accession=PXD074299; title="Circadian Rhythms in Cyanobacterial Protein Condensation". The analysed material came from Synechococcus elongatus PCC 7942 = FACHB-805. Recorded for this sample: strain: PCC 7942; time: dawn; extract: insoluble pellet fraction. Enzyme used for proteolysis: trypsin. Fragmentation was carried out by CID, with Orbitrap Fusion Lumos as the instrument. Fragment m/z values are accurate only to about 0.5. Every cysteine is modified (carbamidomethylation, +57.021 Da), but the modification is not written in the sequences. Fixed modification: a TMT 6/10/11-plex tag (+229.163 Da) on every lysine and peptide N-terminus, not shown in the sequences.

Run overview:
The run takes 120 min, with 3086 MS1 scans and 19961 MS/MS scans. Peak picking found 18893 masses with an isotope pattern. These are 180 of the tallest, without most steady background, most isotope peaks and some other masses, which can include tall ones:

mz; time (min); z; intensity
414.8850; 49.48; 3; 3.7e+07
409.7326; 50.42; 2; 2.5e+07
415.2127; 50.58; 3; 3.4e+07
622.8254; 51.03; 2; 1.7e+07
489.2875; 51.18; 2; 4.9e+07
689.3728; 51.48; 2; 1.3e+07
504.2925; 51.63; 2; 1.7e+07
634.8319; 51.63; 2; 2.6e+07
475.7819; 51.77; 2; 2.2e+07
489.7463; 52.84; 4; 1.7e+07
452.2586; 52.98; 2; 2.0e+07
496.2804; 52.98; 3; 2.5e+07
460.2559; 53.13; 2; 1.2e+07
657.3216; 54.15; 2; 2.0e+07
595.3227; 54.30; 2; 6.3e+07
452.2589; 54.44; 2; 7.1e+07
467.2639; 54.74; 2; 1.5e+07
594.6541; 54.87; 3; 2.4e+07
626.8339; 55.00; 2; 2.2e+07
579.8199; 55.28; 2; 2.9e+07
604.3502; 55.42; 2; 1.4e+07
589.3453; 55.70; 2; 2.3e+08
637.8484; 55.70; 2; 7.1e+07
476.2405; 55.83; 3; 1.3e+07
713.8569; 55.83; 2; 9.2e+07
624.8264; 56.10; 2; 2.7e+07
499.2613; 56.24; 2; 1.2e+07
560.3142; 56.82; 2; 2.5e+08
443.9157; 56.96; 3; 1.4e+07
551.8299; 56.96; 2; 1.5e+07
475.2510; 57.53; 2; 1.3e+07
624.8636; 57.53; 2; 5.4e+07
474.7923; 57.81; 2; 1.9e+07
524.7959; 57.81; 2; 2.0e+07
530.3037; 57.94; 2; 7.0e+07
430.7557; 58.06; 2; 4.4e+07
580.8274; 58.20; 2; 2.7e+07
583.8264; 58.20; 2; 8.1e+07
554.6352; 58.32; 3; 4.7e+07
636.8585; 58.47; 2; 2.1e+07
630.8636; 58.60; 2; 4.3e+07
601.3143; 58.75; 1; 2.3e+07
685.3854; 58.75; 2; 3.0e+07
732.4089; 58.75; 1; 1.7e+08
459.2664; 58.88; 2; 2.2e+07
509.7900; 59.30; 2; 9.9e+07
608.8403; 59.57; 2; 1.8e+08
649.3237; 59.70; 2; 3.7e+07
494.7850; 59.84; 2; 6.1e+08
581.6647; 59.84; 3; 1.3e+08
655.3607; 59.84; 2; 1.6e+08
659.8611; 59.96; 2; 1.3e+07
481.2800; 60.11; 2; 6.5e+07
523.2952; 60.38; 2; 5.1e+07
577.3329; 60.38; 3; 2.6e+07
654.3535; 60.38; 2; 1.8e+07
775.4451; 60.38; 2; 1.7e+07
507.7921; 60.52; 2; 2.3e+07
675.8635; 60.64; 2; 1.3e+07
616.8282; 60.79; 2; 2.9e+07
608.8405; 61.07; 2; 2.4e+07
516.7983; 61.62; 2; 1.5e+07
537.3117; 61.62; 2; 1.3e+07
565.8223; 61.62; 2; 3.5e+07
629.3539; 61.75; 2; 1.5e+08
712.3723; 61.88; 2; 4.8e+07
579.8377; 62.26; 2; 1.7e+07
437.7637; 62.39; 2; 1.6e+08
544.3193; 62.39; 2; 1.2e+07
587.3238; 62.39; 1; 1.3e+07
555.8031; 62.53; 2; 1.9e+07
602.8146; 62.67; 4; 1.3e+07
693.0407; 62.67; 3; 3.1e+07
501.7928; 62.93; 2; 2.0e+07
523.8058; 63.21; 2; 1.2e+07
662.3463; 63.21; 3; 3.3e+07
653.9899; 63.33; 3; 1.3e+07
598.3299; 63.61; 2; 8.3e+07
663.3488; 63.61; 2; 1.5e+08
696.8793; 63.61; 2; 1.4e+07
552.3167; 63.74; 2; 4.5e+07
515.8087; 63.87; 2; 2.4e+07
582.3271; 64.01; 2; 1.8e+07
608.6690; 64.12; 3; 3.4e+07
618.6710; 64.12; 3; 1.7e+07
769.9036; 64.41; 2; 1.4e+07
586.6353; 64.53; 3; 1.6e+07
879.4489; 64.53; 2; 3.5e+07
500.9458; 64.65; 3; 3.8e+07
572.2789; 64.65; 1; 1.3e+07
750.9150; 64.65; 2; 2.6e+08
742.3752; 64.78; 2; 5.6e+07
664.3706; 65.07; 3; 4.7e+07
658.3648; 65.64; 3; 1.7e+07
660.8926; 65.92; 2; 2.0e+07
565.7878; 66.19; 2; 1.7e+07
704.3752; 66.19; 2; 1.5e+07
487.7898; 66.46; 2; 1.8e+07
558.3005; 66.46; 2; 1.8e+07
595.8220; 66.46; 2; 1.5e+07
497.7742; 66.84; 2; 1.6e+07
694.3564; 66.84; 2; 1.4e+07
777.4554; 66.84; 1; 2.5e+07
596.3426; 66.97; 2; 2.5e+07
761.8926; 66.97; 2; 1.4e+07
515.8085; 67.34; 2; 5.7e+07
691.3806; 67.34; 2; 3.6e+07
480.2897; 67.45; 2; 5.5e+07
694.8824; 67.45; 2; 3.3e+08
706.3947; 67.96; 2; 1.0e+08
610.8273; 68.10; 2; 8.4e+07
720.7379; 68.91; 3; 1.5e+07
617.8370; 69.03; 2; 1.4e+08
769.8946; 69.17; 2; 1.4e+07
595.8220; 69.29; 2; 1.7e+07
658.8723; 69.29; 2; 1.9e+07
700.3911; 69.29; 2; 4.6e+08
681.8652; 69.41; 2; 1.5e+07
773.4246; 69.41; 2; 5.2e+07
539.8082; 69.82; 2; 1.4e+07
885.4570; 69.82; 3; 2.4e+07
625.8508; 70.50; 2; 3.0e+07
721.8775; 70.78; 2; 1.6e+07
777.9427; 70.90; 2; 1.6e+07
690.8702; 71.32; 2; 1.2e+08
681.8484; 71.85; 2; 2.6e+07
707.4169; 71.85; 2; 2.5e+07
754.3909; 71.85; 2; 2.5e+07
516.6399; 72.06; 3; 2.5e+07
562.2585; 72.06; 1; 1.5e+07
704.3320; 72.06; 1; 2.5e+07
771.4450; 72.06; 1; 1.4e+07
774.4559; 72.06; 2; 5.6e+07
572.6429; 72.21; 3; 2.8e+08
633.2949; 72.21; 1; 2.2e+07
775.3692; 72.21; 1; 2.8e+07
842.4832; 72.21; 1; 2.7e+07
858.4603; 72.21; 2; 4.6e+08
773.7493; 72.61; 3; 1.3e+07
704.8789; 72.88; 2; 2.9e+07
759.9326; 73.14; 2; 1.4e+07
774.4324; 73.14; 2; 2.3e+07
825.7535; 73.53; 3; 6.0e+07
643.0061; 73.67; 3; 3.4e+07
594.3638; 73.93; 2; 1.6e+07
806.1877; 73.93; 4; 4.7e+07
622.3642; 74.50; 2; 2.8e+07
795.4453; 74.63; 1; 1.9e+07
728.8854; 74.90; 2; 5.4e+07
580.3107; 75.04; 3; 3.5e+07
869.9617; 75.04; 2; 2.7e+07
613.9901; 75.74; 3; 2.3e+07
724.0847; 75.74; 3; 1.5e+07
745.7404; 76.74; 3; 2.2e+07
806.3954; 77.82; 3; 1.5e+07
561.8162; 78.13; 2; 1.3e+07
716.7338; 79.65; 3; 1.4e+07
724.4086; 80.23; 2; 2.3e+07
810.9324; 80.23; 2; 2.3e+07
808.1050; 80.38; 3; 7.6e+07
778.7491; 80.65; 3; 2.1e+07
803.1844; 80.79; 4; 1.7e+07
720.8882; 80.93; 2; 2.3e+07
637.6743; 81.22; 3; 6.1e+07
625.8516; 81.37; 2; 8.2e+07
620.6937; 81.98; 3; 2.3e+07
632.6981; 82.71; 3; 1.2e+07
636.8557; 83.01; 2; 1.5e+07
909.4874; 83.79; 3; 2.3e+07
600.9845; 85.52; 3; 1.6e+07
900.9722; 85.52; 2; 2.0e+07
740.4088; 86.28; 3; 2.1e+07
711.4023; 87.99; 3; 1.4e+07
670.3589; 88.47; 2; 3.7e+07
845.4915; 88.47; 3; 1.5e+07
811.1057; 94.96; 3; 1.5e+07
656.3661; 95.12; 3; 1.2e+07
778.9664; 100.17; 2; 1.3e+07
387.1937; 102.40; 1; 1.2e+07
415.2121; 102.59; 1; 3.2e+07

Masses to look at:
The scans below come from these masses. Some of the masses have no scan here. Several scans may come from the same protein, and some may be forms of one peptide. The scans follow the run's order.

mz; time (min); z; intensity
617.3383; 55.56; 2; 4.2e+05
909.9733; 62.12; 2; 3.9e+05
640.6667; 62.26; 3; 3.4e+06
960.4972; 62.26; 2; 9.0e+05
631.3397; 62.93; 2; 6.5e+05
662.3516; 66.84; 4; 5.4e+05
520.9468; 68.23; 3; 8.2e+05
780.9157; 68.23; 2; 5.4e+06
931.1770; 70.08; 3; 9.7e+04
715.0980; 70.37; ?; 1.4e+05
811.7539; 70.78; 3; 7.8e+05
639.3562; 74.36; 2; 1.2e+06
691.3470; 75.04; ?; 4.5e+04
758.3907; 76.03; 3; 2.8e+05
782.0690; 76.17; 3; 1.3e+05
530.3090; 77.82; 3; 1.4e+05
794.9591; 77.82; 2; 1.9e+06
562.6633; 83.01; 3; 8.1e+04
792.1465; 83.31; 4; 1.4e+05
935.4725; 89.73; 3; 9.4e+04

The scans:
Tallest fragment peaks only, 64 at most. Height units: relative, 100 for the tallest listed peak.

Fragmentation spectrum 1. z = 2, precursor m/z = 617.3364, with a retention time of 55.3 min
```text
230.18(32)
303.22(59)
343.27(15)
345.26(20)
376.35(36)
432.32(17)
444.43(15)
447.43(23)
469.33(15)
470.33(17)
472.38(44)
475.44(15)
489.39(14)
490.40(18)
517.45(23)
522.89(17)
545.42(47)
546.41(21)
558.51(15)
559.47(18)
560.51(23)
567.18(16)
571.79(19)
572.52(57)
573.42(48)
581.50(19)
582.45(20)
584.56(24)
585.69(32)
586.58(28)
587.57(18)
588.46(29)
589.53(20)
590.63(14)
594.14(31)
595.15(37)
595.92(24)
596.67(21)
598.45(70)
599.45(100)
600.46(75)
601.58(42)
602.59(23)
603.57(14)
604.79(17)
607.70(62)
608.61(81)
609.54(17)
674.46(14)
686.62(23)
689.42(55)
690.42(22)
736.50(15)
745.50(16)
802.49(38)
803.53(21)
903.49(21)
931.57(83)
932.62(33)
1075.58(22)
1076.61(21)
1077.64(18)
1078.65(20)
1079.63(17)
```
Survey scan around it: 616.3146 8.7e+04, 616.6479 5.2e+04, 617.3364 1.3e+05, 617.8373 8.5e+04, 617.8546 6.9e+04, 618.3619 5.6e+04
Explained peaks: 303.22 y2 +QR, 432.32 y3 +E, 545.42 y4 +I, 674.46 y5 +E, 745.50 y6 +A, 903.49 y8 +SA, 489.39 b3 +TSA, 560.51 b4 +A, 689.42 b5 +E, 802.49 b6 +I, 931.57 b7 +E, 608.61 precursor-H2O^2, 546.41 y4 iso1, 690.42 b5 iso1, 803.53 b6 iso1, 932.62 b7 iso1
Peptide matches:
1) TSAAEIEQR	0.99
Source protein: ATPase (Synpcc7942_0947, Q31PP2)

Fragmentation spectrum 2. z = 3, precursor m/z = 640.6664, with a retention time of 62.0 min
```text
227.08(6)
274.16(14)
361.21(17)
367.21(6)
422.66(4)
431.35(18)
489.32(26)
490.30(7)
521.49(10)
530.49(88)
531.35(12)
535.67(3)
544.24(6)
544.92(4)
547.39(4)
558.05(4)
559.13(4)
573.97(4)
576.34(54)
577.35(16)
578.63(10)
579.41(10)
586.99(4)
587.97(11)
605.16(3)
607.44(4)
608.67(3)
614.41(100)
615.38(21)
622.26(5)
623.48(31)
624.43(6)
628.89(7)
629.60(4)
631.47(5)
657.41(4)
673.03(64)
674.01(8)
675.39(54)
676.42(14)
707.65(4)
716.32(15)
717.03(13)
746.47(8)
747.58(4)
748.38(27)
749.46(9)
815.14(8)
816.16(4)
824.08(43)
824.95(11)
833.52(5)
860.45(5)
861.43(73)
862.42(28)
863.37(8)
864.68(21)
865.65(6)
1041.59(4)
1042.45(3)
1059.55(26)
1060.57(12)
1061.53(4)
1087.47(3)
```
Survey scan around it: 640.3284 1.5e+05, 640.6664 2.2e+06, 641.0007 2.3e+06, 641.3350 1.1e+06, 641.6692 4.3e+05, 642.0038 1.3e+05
Explained peaks: 274.16 y2 +VR, 361.21 y3 +S, 489.32 y4 +Q, 576.34 y5 +S, 675.39 y6 +V, 746.47 y7 +A, 833.52 y8 +S, 1059.55 y10 +PE, 530.49 y10^2, 586.99 y11^2 +L, 547.39 b3 +TSE, 748.38 b5 +SN, 861.43 b6 +L, 431.35 b6^2, 1087.47 b8 +PE, 544.24 b8^2, 587.97 b9^2 +S, 623.48 b10^2 +A, 673.03 b11^2 +V, 716.32 b12^2 +S, 824.08 b14^2 +QS, 657.41 y6-H2O, 521.49 y10-H2O^2, 614.41 b10-H2O^2, 815.14 b14-H2O^2, 864.68 b15-H2O^2, 490.30 y4 iso1, 577.35 y5 iso1, 676.42 y6 iso1, 747.58 y7 iso1, 749.46 b5 iso1, 862.42 b6 iso1, 1060.57 y10 iso1
Peptide matches:
1) TSESNLPESAVSQSVR	0.99
Source protein: Cyanobacterial aminoacyl-tRNA synthetase CAAD domain-containing protein (Synpcc7942_1832, Q31M57)

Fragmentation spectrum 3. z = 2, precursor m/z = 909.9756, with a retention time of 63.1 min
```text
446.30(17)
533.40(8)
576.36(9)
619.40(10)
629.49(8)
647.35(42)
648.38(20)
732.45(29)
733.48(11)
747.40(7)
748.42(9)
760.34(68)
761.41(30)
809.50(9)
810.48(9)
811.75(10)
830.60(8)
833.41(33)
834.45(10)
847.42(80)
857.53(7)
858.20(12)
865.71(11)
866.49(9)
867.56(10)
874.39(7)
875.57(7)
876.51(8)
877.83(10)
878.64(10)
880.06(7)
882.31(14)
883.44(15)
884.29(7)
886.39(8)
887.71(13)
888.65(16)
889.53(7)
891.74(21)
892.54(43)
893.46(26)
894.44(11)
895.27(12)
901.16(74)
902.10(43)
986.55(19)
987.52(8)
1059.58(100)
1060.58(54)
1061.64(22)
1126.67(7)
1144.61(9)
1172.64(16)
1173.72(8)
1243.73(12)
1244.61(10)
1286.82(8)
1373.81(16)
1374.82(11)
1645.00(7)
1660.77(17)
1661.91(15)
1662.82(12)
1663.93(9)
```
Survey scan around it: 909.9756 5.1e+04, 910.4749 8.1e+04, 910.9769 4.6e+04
Compared with scan 2, this peptide measures about 101.04 Da lighter. The peaks in common include that scan's y5, y8 and y10. Moved by the same mass: scan 2's b3 to 446.30 (b2 here), b5 to 647.35 (b4 here), b6 to 760.34 (b5 here), b8 to 986.55 (b7 here).
Explained peaks: 576.36 y5, 833.41 y8 +SAV, 1059.58 y10 +PE, 1172.64 y11 +L, 1286.82 y12 +N, 1373.81 y13 +S, 446.30 b2 +SE, 533.40 b3 +S, 647.35 b4 +N, 760.34 b5 +L, 857.53 b6 +P, 986.55 b7 +E, 1144.61 b9 +SA, 1243.73 b10 +V, 1645.00 b14, 629.49 b4-H2O, 1126.67 b9-H2O, 619.40 a4, 732.45 a5, 901.16 precursor-H2O^2, 648.38 b4 iso1, 761.41 b5 iso1, 834.45 y8 iso1, 987.52 b7 iso1, 1060.58 y10 iso1, 1173.72 y11 iso1, 1244.61 b10 iso1, 1374.82 y13 iso1
Peptide matches:
1) SESNLPESAVSQSVR	0.99
Source protein: Cyanobacterial aminoacyl-tRNA synthetase CAAD domain-containing protein (Synpcc7942_1832, Q31M57)

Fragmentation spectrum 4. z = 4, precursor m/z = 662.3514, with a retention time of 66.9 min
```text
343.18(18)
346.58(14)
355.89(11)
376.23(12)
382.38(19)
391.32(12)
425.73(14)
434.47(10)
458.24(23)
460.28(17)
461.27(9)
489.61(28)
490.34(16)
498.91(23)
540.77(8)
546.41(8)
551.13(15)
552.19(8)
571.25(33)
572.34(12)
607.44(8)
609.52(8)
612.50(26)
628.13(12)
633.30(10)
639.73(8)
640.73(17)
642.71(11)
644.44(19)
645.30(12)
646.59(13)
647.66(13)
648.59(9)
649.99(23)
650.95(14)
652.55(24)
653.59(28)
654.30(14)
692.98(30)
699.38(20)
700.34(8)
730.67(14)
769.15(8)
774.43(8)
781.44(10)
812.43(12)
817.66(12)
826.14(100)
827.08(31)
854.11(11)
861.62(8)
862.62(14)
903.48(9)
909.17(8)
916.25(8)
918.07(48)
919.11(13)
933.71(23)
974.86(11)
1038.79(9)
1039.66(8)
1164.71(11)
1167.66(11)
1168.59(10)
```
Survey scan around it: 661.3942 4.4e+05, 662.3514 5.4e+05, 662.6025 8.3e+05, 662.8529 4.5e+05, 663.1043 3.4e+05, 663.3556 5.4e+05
Explained peaks: 343.18 y3 +PAR, 458.24 y4 +D, 571.25 y5 +I, 699.38 y6 +Q, 812.43 y7 +L, 826.14 y14^2, 933.71 y16^2 +SQ, 646.59 y17^3 +A, 609.52 b3 +HIE, 355.89 b4^2 +T, 781.44 b5 +A, 391.32 b5^2, 498.91 b7^2 +SQ, 1164.71 b9 +PA, 639.73 b10^2 +L, 854.11 b13^2 +HYE, 918.07 b14^2 +Q, 974.86 b15^2 +L, 1038.79 b16^2 +Q, 692.98 b16^3, 909.17 b14-H2O^2, 572.34 y5 iso1, 700.34 y6 iso1
Peptide matches:
1) HIETASQPALHYEQLQIDPAR	0.99
Source protein: Two component transcriptional regulator, winged helix family (Synpcc7942_0556, Q31QT1)

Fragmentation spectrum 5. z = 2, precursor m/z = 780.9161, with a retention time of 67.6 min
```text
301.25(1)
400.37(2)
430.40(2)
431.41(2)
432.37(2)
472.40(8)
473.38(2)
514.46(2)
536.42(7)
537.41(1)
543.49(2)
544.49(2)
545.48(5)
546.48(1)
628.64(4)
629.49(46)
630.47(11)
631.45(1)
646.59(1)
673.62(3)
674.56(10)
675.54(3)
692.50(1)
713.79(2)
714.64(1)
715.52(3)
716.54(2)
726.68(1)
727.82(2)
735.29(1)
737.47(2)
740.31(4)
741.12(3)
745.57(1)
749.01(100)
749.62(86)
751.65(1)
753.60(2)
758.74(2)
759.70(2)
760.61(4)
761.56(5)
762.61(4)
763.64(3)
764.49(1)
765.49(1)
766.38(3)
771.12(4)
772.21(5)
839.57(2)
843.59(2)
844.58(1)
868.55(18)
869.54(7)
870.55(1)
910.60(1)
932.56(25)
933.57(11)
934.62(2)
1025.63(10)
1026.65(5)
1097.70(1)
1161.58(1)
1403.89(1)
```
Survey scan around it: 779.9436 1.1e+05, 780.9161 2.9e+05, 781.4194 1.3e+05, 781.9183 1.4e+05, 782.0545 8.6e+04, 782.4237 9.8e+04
Explained peaks: 536.42 y4, 932.56 y8, 400.37 b2 +AV, 629.49 b4 +ND, 1025.63 b8, 772.21 precursor-H2O^2, 537.41 y4 iso1, 630.47 b4 iso1, 933.57 y8 iso1, 1026.65 b8 iso1
Peptide matches:
1) AVNDPIADM(ox)LTR	0.99
Source protein: Small ribosomal subunit protein uS8 (rpsH, Q31L20)

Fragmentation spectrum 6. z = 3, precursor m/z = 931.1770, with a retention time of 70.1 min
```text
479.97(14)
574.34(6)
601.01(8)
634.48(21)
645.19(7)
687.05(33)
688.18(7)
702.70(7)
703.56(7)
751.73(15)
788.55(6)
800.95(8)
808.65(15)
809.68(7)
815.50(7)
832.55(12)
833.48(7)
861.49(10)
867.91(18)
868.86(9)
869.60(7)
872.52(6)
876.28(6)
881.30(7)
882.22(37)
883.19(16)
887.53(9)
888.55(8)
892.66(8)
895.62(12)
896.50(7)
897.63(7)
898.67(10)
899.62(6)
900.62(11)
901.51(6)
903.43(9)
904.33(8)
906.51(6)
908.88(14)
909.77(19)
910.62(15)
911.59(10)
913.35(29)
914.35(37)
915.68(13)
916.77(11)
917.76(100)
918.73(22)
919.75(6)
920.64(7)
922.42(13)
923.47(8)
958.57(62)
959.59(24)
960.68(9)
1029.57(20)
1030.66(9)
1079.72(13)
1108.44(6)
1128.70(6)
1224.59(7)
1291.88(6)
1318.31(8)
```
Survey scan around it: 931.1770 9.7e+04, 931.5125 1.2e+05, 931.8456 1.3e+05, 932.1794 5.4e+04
Explained peaks: 634.48 y4, 861.49 y6 +NL, 958.57 y7 +P, 479.97 y7^2, 1029.57 y8 +A, 872.52 b4, 601.01 b8^2, 687.05 b10^2 +GD, 751.73 b11^2 +E, 808.65 b13^2 +GG, 882.22 b14^2 +F, 917.76 b15^2 +A, 1079.72 b18^2 +PNL, 1108.44 b19^2 +G, 959.59 y7 iso1, 1030.66 y8 iso1
Peptide matches:
1) DKGLATGVGDEGGFAPNLGSNK	0.99
Source protein: Enolase (eno, Q31QJ8)

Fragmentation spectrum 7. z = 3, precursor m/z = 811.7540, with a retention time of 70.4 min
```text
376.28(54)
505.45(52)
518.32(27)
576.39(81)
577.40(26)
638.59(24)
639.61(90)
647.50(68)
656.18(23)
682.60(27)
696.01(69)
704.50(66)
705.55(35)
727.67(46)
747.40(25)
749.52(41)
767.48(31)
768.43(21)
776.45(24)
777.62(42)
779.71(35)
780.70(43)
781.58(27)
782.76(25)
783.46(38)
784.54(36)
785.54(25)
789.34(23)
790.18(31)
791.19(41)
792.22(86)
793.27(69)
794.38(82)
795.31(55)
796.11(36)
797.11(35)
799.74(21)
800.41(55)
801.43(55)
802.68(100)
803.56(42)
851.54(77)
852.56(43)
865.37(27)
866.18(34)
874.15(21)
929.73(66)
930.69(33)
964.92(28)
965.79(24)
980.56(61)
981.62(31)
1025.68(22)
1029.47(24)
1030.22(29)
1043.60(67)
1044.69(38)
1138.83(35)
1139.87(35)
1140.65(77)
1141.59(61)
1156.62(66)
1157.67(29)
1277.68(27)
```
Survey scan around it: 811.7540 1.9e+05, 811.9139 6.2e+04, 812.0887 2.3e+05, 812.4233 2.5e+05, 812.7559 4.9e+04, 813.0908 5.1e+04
Explained peaks: no ion series assigned
Peptide matches: unassigned

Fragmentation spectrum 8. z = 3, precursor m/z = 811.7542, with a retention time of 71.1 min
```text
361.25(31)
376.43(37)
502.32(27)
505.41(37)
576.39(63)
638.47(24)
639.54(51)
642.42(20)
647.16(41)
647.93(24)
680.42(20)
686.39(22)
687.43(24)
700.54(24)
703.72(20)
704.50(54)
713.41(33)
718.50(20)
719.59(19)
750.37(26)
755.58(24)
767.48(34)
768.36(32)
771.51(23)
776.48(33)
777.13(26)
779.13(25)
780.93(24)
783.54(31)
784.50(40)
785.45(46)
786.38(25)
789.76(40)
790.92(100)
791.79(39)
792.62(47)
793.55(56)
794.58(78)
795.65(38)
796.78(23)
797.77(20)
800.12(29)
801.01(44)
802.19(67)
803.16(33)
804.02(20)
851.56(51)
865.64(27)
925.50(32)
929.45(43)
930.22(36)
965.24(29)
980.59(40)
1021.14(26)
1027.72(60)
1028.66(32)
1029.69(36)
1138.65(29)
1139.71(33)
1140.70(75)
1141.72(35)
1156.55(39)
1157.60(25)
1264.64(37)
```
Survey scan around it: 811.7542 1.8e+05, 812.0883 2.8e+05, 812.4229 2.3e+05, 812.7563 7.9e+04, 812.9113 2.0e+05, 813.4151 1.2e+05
Explained peaks: no ion series assigned
Peptide matches: unassigned

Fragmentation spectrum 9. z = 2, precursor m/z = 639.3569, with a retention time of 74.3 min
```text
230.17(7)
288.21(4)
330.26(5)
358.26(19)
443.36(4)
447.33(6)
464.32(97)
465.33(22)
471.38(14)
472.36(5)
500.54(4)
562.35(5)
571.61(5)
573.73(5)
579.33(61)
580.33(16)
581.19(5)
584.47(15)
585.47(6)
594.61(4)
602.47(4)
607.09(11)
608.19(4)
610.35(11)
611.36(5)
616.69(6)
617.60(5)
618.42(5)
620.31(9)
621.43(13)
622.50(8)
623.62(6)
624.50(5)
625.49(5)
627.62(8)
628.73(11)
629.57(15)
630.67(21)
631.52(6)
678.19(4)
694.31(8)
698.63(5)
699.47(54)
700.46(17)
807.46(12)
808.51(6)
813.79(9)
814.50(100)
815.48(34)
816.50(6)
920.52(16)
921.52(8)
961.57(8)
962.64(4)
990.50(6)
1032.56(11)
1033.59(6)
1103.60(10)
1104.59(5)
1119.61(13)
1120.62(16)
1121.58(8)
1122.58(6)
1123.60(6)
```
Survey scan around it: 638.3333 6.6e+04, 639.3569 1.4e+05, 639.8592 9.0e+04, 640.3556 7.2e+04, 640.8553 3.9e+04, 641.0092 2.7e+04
Explained peaks: 464.32 y4, 579.33 y5 +D, 694.31 y6 +N(deam), 807.46 y7 +I, 920.52 y8 +L, 358.26 b1 +Q, 471.38 b2 +L, 584.47 b3 +I, 699.47 b4 +N(deam), 814.50 b5 +D, 961.57 b6 +F, 1032.56 b7 +A, 1103.60 b8 +A, 447.33 y4-NH3, 562.35 y5-NH3, 330.26 a1, 443.36 a2, 630.67 precursor-H2O^2, 465.33 y4 iso1, 472.36 b2 iso1, 580.33 y5 iso1, 585.47 b3 iso1, 700.46 b4 iso1, 808.51 y7 iso1, 815.48 b5 iso1, 921.52 y8 iso1, 962.64 b6 iso1, 1033.59 b7 iso1, 1104.59 b8 iso1
Peptide matches:
1) QLIN(deam)DFAAR	0.99
Source protein: Photosystem II lipoprotein Psb27 (psb27, Q31RE4)

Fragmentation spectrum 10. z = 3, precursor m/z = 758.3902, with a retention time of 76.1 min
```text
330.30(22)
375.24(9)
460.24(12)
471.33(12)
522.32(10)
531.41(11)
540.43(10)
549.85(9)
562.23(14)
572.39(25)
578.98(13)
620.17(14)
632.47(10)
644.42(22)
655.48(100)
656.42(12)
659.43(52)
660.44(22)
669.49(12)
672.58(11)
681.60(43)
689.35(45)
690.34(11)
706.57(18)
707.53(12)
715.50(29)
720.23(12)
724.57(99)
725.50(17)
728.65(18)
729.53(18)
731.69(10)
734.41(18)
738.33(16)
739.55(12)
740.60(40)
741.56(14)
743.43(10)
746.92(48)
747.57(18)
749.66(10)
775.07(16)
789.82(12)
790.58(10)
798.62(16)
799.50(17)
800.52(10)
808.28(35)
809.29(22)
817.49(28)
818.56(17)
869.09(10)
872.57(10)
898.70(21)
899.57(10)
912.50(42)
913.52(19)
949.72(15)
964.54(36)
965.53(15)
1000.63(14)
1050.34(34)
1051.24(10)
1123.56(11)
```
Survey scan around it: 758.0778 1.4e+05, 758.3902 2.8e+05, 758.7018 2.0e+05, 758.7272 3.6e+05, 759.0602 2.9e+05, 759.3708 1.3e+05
Explained peaks: 460.24 y4, 531.41 y5 +A, 632.47 y6 +T, 689.35 y7 +G, 817.49 y8 +Q, 964.54 y9 +F, 681.60 y12^2 +PNW, 738.33 y13^2 +N, 471.33 b2 +QI, 572.39 b3 +T, 669.49 b4 +P, 912.50 b6 +EN, 1123.56 b8 +PN, 655.48 b9^2 +W, 1000.63 b16^2, 1050.34 b17^2 +V, 330.30 a1, 690.34 y7 iso1, 818.56 y8 iso1, 913.52 b6 iso1, 965.53 y9 iso1
Peptide matches:
1) QITPENPNWFQGTADAVR	0.99
Source protein: Glucose-1-phosphate adenylyltransferase (glgC, Q31QN4)

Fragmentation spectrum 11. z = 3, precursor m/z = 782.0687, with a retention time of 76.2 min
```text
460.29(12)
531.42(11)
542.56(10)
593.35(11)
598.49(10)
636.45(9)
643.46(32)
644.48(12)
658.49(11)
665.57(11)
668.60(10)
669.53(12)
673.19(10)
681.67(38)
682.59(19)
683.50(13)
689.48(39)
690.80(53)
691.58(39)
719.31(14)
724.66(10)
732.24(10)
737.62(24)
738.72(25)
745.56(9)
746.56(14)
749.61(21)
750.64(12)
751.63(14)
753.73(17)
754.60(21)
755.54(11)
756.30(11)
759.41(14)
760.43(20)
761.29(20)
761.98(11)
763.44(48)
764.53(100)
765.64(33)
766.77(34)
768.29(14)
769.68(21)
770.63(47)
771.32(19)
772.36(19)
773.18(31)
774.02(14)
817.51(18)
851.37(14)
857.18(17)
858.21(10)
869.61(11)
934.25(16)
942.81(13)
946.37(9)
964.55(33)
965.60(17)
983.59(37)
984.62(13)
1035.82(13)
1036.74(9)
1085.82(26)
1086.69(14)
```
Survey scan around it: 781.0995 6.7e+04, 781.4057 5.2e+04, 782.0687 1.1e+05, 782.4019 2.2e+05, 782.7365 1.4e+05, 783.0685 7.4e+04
Against scan 10, the neutral mass is about 71.04 Da heavier. Shared peaks include that scan's y4, y5, y7, y8, y9 and y12^2. Shifted by that mass, divided by the ion's charge: scan 10's b3 to 643.46 (b4 here), b6 to 983.59 (b7 here), b9^2 to 690.80 (b10^2 here), b17^2 to 1085.82 (b18^2 here).
Explained peaks: 460.29 y4, 531.42 y5 +A, 689.48 y7 +GT, 817.51 y8 +Q, 964.55 y9 +F, 681.67 y12^2 +PNW, 851.37 y15^2 +PEN, 643.46 b4, 869.61 b6 +PE, 983.59 b7 +N, 690.80 b10^2 +PNW, 764.53 b11^2 +F, 857.18 b13^2 +QG, 1085.82 b18^2, 644.48 b4 iso1, 984.62 b7 iso1
Peptide matches:
1) AQITPENPNWFQGTADAVR	0.99
Source protein: Glucose-1-phosphate adenylyltransferase (glgC, Q31QN4)

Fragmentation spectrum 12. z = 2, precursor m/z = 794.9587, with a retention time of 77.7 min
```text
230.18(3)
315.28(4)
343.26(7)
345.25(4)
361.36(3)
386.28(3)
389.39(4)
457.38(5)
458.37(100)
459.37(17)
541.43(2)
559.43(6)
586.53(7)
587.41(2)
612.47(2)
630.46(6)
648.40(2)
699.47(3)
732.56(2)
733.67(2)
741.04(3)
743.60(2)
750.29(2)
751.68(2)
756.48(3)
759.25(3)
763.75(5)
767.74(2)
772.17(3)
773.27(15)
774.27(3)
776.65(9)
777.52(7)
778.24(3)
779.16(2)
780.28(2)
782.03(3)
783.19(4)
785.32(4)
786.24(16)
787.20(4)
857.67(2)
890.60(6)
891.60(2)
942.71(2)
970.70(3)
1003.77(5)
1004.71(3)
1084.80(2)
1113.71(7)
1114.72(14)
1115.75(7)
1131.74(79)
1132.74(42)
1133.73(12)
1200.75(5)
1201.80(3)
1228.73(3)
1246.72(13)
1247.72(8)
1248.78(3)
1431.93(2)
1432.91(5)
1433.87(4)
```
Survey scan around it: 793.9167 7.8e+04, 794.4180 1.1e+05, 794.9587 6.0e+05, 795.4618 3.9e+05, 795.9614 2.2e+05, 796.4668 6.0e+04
Explained peaks: 389.39 y3 +TLR, 732.56 y6 +LTE, 890.60 y8 +GT, 1003.77 y9 +I, 1131.74 y10 +Q, 1246.72 y11 +N(deam), 343.26 b1 +L, 458.37 b2 +N(deam), 586.53 b3 +Q, 699.47 b4 +I, 756.48 b5 +G, 857.67 b6 +T, 970.70 b7 +L, 1200.75 b9 +TE, 1113.71 y10-H2O, 1114.72 y10-NH3, 1228.73 y11-H2O, 315.28 a1, 942.71 a7, 786.24 precursor-H2O^2, 459.37 b2 iso1, 587.41 b3 iso1, 891.60 y8 iso1, 1004.71 y9 iso1, 1115.75 y10-NH3 iso1, 1132.74 y10 iso1, 1201.80 b9 iso1, 1247.72 y11 iso1
Peptide matches:
1) LN(deam)QIGTLTETLR	0.98
Source protein: Enolase (eno, Q31QJ8)

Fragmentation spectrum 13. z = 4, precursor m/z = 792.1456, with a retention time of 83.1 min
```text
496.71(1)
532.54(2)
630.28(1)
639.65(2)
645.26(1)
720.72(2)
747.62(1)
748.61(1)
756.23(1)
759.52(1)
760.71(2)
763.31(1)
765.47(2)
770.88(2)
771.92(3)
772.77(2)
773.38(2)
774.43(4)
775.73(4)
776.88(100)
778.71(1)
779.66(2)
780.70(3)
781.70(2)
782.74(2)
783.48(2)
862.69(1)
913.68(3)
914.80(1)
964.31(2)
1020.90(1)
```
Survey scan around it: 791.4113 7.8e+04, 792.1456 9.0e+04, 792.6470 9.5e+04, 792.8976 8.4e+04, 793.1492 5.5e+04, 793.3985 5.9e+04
Explained peaks: no ion series assigned
Peptide matches: unassigned

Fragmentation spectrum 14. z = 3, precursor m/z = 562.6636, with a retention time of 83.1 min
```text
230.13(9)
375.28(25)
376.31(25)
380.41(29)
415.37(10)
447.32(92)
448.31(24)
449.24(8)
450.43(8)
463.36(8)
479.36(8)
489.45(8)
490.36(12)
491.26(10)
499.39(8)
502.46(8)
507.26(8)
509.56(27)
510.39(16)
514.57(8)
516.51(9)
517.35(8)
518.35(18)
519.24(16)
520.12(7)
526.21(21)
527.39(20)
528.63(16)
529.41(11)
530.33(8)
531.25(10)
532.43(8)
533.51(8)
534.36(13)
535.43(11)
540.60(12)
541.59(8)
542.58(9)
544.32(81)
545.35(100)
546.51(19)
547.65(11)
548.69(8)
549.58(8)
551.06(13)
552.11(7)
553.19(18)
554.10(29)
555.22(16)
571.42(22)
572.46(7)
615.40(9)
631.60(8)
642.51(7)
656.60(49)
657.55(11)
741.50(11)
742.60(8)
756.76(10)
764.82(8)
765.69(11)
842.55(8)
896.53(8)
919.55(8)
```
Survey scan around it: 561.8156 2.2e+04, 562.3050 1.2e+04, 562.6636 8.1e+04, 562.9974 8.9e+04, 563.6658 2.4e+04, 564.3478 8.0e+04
Explained peaks: 375.28 y3 +ISR, 490.36 y4 +D, 380.41 y6^2 +RL, 571.42 b3 +ILD, 642.51 b4 +A, 741.50 b5 +V, 542.58 b8^2 +ADR, 656.60 b10^2 +LD, 756.76 b12^2 +IS, 572.46 b3 iso1
Peptide matches:
1) ILDAVADRLDISR	0.99
Source protein: Beta-ketoacyl-[acyl-carrier-protein] synthase III (fabH, Q31N84)

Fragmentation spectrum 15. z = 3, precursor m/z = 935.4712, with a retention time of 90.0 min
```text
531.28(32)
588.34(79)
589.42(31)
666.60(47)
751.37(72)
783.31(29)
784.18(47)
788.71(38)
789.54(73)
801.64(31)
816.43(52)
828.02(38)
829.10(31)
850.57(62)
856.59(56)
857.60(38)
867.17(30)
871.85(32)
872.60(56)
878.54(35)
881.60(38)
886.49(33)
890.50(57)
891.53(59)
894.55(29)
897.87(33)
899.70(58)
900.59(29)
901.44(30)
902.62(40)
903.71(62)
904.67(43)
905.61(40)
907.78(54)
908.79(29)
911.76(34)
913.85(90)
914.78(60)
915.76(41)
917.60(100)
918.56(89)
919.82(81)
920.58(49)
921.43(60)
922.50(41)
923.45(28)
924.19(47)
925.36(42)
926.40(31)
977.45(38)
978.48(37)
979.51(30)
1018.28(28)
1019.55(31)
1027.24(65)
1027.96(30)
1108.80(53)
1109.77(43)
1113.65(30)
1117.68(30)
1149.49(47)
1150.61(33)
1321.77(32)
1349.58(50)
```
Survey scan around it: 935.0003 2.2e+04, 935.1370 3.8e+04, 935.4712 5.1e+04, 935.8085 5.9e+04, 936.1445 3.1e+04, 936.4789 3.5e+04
Explained peaks: 531.28 y4, 588.34 y5 +G, 751.37 y6 +Y, 850.57 y7 +V, 1149.49 y10 +GLE, 878.54 y16^2, 913.85 y17^2 +A, 890.50 b6, 1349.58 b11, 828.02 b14^2 +SFA, 856.59 b15^2 +G, 1027.24 b18^2 +LEV, 1108.80 b19^2 +Y, 1117.68 b9-H2O, 783.31 b13-H2O^2, 1018.28 b18-H2O^2, 977.45 b7 or b17^2, 589.42 y5 iso1, 1150.61 y10 iso1
Peptide matches:
1) SSWTAQSASTLSFAGLEVYGNELR isolated at M+1	0.50
2) SSWTAQ(deam)SASTLSFAGLEVYGNELR	0.25
Source protein: acid phosphatase (Synpcc7942_0787, Q31Q50), if the peptide is right

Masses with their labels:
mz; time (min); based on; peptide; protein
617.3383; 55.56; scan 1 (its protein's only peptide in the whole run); TSAAEIEQR; ATPase (Q31PP2) (rests on one peptide)
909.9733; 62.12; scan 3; SESNLPESAVSQSVR; Cyanobacterial aminoacyl-tRNA synthetase CAAD domain-containing protein (Q31M57)
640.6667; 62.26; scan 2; TSESNLPESAVSQSVR; Cyanobacterial aminoacyl-tRNA synthetase CAAD domain-containing protein (Q31M57)
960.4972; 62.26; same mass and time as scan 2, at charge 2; TSESNLPESAVSQSVR; Cyanobacterial aminoacyl-tRNA synthetase CAAD domain-containing protein (Q31M57)
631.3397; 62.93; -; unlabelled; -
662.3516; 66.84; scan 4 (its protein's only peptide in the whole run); HIETASQPALHYEQLQIDPAR; Two component transcriptional regulator, winged helix family (Q31QT1) (rests on one peptide)
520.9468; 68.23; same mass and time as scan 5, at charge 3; AVNDPIADM(ox)LTR; rpsH
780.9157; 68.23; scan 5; AVNDPIADM(ox)LTR; rpsH
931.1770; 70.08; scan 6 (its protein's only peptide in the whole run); DKGLATGVGDEGGFAPNLGSNK; eno (rests on one peptide)
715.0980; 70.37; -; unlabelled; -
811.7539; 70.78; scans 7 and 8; unlabelled; -
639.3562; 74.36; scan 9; QLIN(deam)DFAAR; psb27
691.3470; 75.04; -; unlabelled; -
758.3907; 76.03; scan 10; QITPENPNWFQGTADAVR; glgC
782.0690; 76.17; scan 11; AQITPENPNWFQGTADAVR; glgC
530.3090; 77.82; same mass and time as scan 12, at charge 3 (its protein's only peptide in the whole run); LN(deam)QIGTLTETLR; eno (rests on one peptide)
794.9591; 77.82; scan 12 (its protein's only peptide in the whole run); LN(deam)QIGTLTETLR; eno (rests on one peptide)
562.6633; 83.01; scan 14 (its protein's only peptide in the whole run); ILDAVADRLDISR; fabH (rests on one peptide)
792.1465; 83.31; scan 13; unlabelled; -
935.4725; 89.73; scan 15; SSWTAQSASTLSFAGLEVYGNELR isolated at M+1 (uncertain); acid phosphatase (Q31Q50), if the peptide is right

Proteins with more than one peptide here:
- Scans 2 and 3: 2 peptides of Cyanobacterial aminoacyl-tRNA synthetase CAAD domain-containing protein (Synpcc7942_1832, Q31M57). These scans cover residues 2-17 of its 149 residues.
- Scans 6 and 12: 2 peptides of Enolase (eno, Q31QJ8). These scans cover residues 199-220 and 340-351 of its 430 residues.
- Scans 10 and 11: 2 peptides of Glucose-1-phosphate adenylyltransferase (glgC, Q31QN4). These scans cover residues 88-106 of its 430 residues.